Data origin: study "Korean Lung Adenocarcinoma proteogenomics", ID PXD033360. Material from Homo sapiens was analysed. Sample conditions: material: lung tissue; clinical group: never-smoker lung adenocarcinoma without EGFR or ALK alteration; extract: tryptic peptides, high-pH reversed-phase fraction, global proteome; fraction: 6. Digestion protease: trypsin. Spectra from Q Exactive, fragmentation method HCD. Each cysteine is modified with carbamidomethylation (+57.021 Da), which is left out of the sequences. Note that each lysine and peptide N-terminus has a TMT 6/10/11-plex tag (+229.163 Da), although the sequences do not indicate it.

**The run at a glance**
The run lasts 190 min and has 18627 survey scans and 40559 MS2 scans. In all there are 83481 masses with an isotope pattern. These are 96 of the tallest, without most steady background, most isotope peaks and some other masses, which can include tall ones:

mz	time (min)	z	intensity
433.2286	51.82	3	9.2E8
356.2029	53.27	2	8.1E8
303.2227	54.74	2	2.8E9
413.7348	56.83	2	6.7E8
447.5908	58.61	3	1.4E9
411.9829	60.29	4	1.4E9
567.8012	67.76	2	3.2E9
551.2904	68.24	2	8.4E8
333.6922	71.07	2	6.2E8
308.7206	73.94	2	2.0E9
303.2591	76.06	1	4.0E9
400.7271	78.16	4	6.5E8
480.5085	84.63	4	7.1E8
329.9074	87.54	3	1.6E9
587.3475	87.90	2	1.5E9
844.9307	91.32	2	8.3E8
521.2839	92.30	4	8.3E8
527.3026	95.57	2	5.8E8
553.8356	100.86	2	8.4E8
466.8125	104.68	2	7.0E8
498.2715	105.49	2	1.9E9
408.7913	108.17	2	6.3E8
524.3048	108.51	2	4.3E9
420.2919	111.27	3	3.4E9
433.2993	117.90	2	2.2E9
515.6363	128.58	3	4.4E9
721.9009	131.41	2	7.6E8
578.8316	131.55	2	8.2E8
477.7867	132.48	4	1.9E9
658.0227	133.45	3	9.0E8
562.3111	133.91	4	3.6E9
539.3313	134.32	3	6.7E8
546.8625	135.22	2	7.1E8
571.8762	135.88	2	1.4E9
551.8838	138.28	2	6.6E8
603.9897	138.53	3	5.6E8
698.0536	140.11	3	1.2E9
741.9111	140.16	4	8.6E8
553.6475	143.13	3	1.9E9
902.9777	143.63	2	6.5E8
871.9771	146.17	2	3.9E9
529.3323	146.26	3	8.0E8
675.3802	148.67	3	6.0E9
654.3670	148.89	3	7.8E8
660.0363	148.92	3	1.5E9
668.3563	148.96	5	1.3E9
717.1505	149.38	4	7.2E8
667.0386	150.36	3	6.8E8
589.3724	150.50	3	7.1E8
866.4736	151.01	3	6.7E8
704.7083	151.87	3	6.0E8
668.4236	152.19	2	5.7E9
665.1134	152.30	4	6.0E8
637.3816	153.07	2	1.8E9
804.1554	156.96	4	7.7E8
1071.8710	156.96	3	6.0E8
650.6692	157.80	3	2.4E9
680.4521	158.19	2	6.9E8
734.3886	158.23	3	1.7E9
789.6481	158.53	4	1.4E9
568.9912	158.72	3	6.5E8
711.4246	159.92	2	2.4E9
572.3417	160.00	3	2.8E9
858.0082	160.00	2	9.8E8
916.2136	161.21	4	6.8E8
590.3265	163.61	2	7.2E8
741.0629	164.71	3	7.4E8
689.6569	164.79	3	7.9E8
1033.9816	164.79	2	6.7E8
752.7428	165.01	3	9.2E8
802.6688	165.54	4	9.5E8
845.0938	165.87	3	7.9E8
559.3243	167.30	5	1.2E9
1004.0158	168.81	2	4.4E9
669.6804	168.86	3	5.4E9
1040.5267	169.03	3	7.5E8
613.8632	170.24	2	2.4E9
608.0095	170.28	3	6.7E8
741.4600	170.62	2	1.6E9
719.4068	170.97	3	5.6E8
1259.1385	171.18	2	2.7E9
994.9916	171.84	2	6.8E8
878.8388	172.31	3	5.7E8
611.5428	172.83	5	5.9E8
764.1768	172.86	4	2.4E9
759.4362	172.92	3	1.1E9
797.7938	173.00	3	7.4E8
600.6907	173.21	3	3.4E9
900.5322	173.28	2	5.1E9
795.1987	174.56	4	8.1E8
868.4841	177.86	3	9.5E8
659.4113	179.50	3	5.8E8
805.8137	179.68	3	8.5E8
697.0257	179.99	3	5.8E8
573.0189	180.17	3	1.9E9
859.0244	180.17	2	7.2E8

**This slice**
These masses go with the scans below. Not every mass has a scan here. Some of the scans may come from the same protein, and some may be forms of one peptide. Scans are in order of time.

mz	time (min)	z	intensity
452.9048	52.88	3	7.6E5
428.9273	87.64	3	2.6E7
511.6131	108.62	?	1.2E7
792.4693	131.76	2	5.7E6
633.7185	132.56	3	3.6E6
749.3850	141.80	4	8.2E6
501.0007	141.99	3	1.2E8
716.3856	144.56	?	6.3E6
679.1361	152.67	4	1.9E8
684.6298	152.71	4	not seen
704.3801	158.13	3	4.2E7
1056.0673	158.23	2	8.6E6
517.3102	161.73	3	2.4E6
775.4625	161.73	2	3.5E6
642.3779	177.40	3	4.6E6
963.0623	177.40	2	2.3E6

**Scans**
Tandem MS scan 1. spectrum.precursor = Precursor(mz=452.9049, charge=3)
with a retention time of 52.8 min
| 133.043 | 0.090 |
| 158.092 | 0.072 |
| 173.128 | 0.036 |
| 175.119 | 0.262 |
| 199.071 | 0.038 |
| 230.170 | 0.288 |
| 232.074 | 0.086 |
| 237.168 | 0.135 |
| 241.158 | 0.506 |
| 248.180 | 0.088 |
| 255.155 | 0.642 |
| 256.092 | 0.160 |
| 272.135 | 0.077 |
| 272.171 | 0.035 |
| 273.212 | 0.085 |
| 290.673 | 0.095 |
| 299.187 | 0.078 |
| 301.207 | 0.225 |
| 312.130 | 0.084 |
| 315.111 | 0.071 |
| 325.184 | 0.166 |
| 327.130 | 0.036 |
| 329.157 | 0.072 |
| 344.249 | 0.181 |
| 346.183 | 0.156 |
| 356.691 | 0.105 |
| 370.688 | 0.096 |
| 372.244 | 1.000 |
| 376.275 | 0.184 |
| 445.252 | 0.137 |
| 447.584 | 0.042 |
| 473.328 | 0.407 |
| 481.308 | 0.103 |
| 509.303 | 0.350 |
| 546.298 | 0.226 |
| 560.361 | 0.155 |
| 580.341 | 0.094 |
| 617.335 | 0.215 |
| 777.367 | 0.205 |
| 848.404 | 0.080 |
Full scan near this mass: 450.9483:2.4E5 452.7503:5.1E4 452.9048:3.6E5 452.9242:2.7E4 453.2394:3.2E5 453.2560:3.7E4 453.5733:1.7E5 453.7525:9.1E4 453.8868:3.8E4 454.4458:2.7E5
Peak annotations: 133.043 imm(C(cam)), 158.092 y1-NH3, 175.119 y1, 230.170 tag ion, 232.074 internal-AC, 255.155 b3^2, 272.135 y2-NH3, 273.212 a1, 290.673 b4^2, 301.207 b1, 329.157 y3-NH3, 344.249 a2, 346.183 y3, 370.688 b5^2, 372.244 b2, 445.252 y4, 481.308 a3, 509.303 b3, 546.298 y5, 580.341 b4, 617.335 y6, 777.367 y7, 848.404 y8
What it could be:
* AAHACATVGNR, 99%

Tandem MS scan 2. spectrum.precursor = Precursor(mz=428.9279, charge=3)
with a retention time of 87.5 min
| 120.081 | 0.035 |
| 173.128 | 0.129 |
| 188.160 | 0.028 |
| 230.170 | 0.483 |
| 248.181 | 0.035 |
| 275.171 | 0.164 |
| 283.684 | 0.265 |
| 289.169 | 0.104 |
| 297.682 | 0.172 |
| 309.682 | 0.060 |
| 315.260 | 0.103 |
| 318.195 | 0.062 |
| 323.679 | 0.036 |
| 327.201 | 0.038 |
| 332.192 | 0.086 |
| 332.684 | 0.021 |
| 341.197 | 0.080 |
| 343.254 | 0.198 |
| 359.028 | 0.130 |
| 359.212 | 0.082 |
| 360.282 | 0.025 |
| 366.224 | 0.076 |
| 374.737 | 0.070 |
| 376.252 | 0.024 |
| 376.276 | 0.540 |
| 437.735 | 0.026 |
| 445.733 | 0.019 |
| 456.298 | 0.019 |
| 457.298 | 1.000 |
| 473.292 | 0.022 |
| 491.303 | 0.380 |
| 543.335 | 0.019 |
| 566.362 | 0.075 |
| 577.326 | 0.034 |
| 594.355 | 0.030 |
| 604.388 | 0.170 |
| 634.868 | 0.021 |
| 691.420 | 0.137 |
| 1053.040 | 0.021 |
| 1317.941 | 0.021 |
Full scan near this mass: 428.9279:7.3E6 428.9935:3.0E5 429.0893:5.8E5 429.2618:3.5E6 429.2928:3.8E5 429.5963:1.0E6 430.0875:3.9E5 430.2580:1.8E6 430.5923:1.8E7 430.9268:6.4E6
Peak annotations: 230.170 tag ion, 289.169 b3-NH3^2, 297.682 b3^2, 315.260 a1, 332.192 b4-H2O^2, 332.684 b4-NH3^2, 341.197 b4^2, 343.254 b1, 376.276 y1, 457.298 b2, 473.292 y2-H2O, 491.303 y2, 566.362 a3, 577.326 b3-NH3, 594.355 b3, 604.388 y3, 691.420 y4
What it could be:
* LNHSLDK, 99%

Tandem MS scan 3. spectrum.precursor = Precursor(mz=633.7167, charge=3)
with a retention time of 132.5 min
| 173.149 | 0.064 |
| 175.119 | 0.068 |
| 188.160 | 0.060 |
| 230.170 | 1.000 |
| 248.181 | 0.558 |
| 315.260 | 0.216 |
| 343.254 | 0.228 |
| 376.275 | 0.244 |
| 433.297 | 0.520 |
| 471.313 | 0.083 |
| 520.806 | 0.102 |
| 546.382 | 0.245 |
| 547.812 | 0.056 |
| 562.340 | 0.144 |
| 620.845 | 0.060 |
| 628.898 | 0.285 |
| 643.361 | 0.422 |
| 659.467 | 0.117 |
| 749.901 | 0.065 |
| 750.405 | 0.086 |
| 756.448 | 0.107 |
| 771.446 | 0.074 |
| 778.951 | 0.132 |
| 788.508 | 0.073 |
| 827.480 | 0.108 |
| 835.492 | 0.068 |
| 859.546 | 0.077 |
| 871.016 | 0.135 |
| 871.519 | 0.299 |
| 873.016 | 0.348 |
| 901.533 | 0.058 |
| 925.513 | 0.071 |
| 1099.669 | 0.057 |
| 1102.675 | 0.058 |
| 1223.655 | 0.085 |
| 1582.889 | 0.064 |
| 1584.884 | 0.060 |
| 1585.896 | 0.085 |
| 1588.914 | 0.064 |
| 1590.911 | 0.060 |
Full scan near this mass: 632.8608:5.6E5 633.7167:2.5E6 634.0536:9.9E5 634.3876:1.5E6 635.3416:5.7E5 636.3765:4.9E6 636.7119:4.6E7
Peak annotations: 230.170 tag ion, 315.260 a1, 343.254 b1, 376.275 y1, 433.297 y2, 471.313 b2, 520.806 b8^2, 546.382 y3, 547.812 b9-NH3^2, 620.845 b10^2, 628.898 y10^2, 643.361 b4, 659.467 y4, 756.448 b5, 778.951 y13^2, 788.508 y5, 827.480 b6, 859.546 y6, 1223.655 b10-NH3
What it could be:
* IQGDLAGRAEILGK, 99%

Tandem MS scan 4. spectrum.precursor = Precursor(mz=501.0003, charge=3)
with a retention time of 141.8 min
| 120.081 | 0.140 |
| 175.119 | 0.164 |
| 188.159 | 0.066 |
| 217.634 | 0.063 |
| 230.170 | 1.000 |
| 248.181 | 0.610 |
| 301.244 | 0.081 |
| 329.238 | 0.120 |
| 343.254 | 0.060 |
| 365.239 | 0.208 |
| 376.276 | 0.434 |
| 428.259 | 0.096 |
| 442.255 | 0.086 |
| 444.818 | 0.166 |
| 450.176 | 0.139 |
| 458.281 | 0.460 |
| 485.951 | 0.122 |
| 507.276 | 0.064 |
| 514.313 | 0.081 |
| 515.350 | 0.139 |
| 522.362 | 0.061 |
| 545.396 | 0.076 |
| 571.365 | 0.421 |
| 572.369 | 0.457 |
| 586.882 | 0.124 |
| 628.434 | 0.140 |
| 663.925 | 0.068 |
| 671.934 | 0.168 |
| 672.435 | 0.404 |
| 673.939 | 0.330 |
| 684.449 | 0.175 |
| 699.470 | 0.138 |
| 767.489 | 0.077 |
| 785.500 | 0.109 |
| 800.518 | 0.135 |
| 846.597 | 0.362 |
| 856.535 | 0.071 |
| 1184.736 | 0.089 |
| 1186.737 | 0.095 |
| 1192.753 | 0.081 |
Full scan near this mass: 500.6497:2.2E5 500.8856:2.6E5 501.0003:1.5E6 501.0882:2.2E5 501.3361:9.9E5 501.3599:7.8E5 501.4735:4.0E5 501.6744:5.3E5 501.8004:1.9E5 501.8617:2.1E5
Peak annotations: 230.170 tag ion, 301.244 a1, 329.238 b1, 376.276 y1, 458.281 b2, 515.350 y2-NH3, 522.362 y7^2, 571.365 b3, 586.882 y8^2, 628.434 y3-NH3, 684.449 b4, 699.470 y4-NH3, 767.489 b5-H2O, 785.500 b5, 800.518 y5-NH3, 856.535 b6
What it could be:
* VEILTALRK, 99%

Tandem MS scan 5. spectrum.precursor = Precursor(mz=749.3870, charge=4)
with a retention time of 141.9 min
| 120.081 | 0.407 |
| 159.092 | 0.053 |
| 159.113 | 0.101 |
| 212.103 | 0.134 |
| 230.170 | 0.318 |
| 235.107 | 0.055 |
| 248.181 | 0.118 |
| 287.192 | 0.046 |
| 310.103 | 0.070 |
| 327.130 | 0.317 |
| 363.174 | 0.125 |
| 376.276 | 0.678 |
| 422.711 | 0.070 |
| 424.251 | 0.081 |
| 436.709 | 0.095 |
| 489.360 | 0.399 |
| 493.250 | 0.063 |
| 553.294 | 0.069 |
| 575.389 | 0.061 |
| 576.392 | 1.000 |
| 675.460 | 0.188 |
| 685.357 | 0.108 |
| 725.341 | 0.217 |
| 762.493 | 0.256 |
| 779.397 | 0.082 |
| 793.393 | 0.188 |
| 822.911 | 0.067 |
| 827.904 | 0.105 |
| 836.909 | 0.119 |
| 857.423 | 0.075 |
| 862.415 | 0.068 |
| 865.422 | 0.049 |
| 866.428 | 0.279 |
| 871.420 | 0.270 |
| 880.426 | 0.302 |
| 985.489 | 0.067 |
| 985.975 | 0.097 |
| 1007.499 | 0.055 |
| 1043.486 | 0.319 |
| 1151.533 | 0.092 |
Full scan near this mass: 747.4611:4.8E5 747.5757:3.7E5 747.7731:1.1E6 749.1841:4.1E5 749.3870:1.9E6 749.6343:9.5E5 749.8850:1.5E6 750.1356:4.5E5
Peak annotations: 120.081 imm(F), 212.103 internal-PN, 230.170 tag ion, 235.107 internal-FS, 287.192 b1, 327.130 internal-PND, 363.174 b5^2, 376.276 y1, 424.251 b2, 436.709 b6^2, 489.360 y2, 493.250 b7^2, 553.294 b3, 576.392 y3, 675.460 y4, 685.357 b10^2, 725.341 b5, 762.493 y5, 793.393 b12^2, 827.904 b13-H2O^2, 836.909 b13^2, 862.415 y14-NH3^2, 871.420 b14-H2O^2, 880.426 b14^2, 985.489 b7, 985.975 b16^2, 1043.486 b17^2, 1151.533 b19-H2O^2
What it could be:
* GHEGDFLIRDSESSPNDFSVSLK, 99%

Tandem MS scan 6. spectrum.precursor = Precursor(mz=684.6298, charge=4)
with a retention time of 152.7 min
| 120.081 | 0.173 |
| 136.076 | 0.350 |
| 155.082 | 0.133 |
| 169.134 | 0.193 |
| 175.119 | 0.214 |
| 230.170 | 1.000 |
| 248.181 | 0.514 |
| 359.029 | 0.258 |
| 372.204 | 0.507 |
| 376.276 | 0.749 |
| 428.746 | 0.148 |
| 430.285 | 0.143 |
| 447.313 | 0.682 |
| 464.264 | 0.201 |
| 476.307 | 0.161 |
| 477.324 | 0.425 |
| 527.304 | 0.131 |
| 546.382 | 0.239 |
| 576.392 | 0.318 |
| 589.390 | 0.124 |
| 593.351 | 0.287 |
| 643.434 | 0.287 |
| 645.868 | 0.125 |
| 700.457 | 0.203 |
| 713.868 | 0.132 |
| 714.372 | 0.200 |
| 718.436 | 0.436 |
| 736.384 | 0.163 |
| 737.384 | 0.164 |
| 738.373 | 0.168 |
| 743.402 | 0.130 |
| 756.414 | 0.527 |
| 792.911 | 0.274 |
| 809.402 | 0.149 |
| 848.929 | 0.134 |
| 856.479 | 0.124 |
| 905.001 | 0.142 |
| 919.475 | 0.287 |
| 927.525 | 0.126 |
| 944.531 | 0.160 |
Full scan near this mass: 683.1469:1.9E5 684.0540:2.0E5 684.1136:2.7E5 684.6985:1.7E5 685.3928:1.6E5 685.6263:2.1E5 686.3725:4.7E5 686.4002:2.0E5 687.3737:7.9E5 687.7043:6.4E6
Peak annotations: 230.170 tag ion, 372.204 b4^2, 376.276 y1, 428.746 b5^2, 464.264 b6^2, 477.324 y2, 576.392 y3, 743.402 b4, 856.479 b5, 905.001 y15^2, 927.525 b6
What it could be:
* RNQDLAPNSAEQASILSLVTK and a sodium ion in place of a proton (+21.982 Da), position not fixed by the fragments, 40%
* other, 60%

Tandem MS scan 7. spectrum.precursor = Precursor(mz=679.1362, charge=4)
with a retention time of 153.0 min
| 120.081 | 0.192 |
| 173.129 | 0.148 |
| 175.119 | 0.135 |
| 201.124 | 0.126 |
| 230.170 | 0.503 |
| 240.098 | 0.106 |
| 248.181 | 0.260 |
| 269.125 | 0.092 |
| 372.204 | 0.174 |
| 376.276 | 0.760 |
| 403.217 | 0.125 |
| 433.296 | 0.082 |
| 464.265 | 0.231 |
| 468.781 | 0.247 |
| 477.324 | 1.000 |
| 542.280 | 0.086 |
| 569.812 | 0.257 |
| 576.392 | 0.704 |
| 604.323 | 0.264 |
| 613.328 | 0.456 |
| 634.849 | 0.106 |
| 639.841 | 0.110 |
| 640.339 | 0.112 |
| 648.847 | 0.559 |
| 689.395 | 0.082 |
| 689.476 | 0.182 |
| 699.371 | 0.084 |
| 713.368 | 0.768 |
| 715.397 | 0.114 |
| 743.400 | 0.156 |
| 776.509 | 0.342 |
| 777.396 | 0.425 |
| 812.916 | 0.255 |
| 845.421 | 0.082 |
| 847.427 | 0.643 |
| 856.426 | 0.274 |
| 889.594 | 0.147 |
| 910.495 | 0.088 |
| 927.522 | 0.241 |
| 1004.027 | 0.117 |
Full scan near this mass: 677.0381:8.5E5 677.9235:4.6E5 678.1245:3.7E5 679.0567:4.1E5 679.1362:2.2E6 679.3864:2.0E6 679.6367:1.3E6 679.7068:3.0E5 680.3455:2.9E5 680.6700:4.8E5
Peak annotations: 173.129 internal-SI-CO, 201.124 internal-SI, 230.170 tag ion, 372.204 b4^2, 376.276 y1, 464.265 b6^2, 477.324 y2, 569.812 b8^2, 576.392 y3, 604.323 b9-H2O^2, 613.328 b9^2, 639.841 b10-H2O^2, 640.339 b10-NH3^2, 648.847 b10^2, 689.476 y4, 713.368 b11^2, 743.400 b4, 776.509 y5, 777.396 b12^2, 812.916 b13^2, 847.427 b14-H2O^2, 856.426 b14^2, 889.594 y6, 910.495 b6-NH3, 927.522 b6, 1004.027 b17-H2O^2
What it could be:
* RNQDLAPNSAEQASILSLVTK, 99%

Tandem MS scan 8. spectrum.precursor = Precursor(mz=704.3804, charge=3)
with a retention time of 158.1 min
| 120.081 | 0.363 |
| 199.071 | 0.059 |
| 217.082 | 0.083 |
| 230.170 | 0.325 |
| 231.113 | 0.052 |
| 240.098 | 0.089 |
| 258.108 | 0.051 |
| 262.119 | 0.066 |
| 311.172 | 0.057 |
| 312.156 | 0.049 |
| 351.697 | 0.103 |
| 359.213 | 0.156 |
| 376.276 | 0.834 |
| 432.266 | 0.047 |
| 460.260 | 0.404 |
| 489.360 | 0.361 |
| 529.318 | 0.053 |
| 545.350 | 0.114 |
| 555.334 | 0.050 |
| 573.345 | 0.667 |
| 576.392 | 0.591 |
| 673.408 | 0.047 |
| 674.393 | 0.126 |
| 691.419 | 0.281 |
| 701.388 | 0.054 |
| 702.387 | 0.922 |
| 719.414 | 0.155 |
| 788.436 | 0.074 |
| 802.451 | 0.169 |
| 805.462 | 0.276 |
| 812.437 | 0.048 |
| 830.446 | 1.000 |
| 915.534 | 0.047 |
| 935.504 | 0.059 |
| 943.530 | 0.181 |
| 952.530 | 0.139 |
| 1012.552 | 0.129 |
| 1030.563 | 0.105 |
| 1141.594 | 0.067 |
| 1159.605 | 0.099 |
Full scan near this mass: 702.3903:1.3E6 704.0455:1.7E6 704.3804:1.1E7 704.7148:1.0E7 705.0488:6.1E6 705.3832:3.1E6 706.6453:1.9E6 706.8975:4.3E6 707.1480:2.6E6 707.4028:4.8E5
Peak annotations: 120.081 imm(F), 199.071 internal-SE-H2O, 217.082 internal-SE, 230.170 tag ion, 240.098 internal-EQ-H2O, 258.108 internal-EQ, 262.119 internal-FN, 359.213 b1, 376.276 y1, 432.266 a2, 460.260 b2, 489.360 y2, 545.350 a3, 555.334 b3-H2O, 573.345 b3, 576.392 y3, 673.408 y4-H2O, 674.393 y4-NH3, 691.419 y4, 702.387 b4, 788.436 y5-NH3, 802.451 a5, 805.462 y5, 812.437 b5-H2O, 830.446 b5, 915.534 a6, 935.504 y6-NH3, 943.530 b6, 952.530 y6, 1012.552 b7-H2O, 1030.563 b7, 1141.594 b8-H2O, 1159.605 b8
What it could be:
* ETLEQLSEFNDSLK, 99%

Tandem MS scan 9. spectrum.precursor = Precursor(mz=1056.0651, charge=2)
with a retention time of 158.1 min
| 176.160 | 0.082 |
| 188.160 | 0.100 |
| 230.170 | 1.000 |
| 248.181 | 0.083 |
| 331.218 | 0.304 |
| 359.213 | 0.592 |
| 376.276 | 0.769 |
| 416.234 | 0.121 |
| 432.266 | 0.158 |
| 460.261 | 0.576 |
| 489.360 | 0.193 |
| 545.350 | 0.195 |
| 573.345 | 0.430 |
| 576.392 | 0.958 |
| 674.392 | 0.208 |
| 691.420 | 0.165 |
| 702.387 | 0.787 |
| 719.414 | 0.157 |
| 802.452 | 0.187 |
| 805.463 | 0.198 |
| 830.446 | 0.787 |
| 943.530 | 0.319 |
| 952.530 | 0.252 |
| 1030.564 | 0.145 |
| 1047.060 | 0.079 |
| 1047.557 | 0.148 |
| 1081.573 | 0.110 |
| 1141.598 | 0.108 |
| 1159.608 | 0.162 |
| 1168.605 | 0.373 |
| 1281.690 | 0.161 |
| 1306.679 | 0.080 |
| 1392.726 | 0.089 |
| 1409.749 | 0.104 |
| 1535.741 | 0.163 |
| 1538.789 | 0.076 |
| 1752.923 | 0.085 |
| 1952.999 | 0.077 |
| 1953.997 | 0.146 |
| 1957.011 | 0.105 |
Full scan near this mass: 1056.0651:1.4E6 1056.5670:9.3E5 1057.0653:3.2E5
Same neutral mass as scan 8, at another charge and at about the same time. Shared peaks include that scan's b7, b8, y1, y2, y3, y4, y5 and y6.
Peak annotations: 230.170 tag ion, 331.218 a1, 359.213 b1, 376.276 y1, 432.266 a2, 460.261 b2, 489.360 y2, 545.350 a3, 573.345 b3, 576.392 y3, 674.392 y4-NH3, 691.420 y4, 702.387 b4, 802.452 a5, 805.463 y5, 830.446 b5, 943.530 b6, 952.530 y6, 1030.564 b7, 1047.060 parent-H2O^2, 1047.557 parent-NH3^2, 1081.573 y7, 1141.598 b8-H2O, 1159.608 b8, 1168.605 y8, 1281.690 y9, 1306.679 b9, 1392.726 y10-NH3, 1409.749 y10, 1535.741 b11, 1538.789 y11, 1752.923 y13
What it could be:
* ETLEQLSEFNDSLK, 99%

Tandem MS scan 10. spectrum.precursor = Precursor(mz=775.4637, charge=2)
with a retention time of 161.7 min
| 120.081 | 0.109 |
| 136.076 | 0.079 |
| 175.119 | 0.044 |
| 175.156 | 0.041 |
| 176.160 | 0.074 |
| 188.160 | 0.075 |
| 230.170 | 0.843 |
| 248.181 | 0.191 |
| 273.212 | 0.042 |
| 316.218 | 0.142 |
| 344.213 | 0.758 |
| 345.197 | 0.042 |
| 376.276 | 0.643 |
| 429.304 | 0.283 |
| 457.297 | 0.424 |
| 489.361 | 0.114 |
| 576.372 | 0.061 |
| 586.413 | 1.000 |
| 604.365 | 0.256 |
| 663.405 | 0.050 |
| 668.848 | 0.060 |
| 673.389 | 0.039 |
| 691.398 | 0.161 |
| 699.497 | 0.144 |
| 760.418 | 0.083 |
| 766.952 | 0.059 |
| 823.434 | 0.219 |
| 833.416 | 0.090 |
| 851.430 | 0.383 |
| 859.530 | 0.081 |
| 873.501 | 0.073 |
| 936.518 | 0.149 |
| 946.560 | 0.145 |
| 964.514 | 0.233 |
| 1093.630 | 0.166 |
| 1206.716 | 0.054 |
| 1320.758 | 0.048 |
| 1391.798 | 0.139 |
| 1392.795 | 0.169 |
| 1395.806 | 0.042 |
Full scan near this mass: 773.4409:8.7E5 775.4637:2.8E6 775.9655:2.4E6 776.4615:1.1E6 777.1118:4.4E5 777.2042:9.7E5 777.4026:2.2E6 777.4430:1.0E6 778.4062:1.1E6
Peak annotations: 120.081 imm(F), 230.170 tag ion, 316.218 a1, 344.213 b1, 376.276 y1, 429.304 a2, 457.297 b2, 489.361 y2, 576.372 a3, 586.413 y3, 604.365 b3, 663.405 a4, 673.389 b4-H2O, 691.398 b4, 699.497 y4, 766.952 parent-NH3^2, 823.434 a5, 833.416 b5-H2O, 851.430 b5, 859.530 y5, 936.518 a6, 946.560 y6, 964.514 b6, 1093.630 y7, 1206.716 y8
What it could be:
* NIFSCLPLK, 99%

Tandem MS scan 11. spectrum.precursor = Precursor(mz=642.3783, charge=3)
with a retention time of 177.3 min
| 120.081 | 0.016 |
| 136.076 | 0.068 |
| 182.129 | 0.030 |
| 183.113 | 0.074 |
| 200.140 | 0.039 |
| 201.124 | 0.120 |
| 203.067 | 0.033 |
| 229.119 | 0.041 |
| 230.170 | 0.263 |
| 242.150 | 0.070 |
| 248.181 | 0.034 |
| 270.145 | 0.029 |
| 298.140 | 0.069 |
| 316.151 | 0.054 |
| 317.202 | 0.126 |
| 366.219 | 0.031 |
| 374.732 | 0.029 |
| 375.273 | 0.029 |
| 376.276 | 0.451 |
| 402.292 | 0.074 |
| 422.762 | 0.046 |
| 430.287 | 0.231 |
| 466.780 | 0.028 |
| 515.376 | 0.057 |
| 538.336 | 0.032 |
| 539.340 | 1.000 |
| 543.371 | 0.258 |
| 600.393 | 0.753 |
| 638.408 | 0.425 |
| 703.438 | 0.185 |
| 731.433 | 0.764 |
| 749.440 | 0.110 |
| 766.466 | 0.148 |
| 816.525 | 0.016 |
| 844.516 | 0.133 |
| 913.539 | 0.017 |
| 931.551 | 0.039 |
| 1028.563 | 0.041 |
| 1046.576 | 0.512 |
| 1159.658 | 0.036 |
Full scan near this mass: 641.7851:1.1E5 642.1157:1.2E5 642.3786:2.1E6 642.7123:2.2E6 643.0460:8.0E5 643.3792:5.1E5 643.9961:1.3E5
Peak annotations: 136.076 imm(Y), 183.113 internal-LS-H2O, 201.124 internal-LS, 203.067 internal-SD, 229.119 internal-DL, 230.170 tag ion, 242.150 internal-LQ, 298.140 internal-LSD-H2O, 316.151 internal-LSD, 317.202 b1, 376.276 y1, 402.292 a2, 430.287 b2, 515.376 a3, 539.340 y2, 543.371 b3, 600.393 b4, 638.408 y3, 703.438 a5, 731.433 b5, 749.440 y4-NH3, 766.466 y4, 816.525 a6, 844.516 b6, 913.539 b7-H2O, 931.551 b7, 1028.563 b8-H2O, 1046.576 b8, 1159.658 b9
What it could be:
* SLLGMLSDLQVYK, 99%

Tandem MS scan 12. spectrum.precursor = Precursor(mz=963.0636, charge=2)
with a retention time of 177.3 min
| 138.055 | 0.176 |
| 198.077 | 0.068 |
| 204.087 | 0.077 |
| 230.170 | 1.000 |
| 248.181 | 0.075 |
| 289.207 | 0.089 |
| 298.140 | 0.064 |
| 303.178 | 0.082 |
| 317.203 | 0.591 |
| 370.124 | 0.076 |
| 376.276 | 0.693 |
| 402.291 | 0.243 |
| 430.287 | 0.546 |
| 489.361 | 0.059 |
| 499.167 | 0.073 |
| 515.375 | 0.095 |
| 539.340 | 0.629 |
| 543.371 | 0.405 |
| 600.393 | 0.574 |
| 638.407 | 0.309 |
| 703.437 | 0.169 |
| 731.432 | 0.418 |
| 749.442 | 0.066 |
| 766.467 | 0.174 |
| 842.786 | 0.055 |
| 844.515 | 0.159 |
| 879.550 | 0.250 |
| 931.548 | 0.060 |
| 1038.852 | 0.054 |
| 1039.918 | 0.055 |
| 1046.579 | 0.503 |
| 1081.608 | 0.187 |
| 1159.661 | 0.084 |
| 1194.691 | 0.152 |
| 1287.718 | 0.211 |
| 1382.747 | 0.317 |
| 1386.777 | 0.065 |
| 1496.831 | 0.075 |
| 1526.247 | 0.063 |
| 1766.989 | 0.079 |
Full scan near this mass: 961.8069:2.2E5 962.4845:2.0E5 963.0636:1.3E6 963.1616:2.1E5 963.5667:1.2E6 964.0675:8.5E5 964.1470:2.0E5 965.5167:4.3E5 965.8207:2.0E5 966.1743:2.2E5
The same neutral mass as scan 11, in a different charge state and at about the same time. The peaks in common include that scan's b6, b7, b8, b9, y1, y2, y3 and y4.
Peak annotations: 230.170 tag ion, 289.207 a1, 317.203 b1, 376.276 y1, 402.291 a2, 430.287 b2, 515.375 a3, 539.340 y2, 543.371 b3, 600.393 b4, 638.407 y3, 703.437 a5, 731.432 b5, 749.442 y4-NH3, 766.467 y4, 844.515 b6, 879.550 y5, 931.548 b7, 1046.579 b8, 1081.608 y7, 1159.661 b9, 1194.691 y8, 1287.718 b10, 1382.747 y10, 1386.777 b11
What it could be:
* SLLGMLSDLQVYK, 99%

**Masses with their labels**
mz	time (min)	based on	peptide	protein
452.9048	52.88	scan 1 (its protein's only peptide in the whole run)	AAHACATVGNR	KLHDC2 (rests on one peptide)
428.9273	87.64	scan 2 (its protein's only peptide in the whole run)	LNHSLDK	PLBD1 (rests on one peptide)
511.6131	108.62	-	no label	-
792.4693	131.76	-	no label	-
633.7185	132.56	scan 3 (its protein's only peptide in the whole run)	IQGDLAGRAEILGK	JAM3 (rests on one peptide)
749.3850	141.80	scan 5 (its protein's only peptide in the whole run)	GHEGDFLIRDSESSPNDFSVSLK	NCK1 (rests on one peptide)
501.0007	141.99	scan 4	VEILTALRK	LZIC
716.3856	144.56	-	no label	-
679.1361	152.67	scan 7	RNQDLAPNSAEQASILSLVTK	ILF2
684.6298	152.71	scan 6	RNQDLAPNSAEQASILSLVTK with a sodium ion in place of a proton (+21.982 Da); the site is not settled (only a guess)	ILF2, if the peptide is right
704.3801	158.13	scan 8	ETLEQLSEFNDSLK	LZIC
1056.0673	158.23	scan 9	ETLEQLSEFNDSLK	LZIC
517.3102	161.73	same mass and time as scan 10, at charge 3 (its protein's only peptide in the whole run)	NIFSCLPLK	EPHX4 (rests on one peptide)
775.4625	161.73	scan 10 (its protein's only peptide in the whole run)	NIFSCLPLK	EPHX4 (rests on one peptide)
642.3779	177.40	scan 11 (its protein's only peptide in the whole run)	SLLGMLSDLQVYK	CUL4A (rests on one peptide)
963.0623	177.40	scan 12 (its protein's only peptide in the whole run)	SLLGMLSDLQVYK	CUL4A (rests on one peptide)

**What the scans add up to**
- Scans 4, 8 and 9: 2 peptides of Protein LZIC (LZIC, Q8WZA0). These scans cover residues 48-61 and 132-140 of its 190 residues.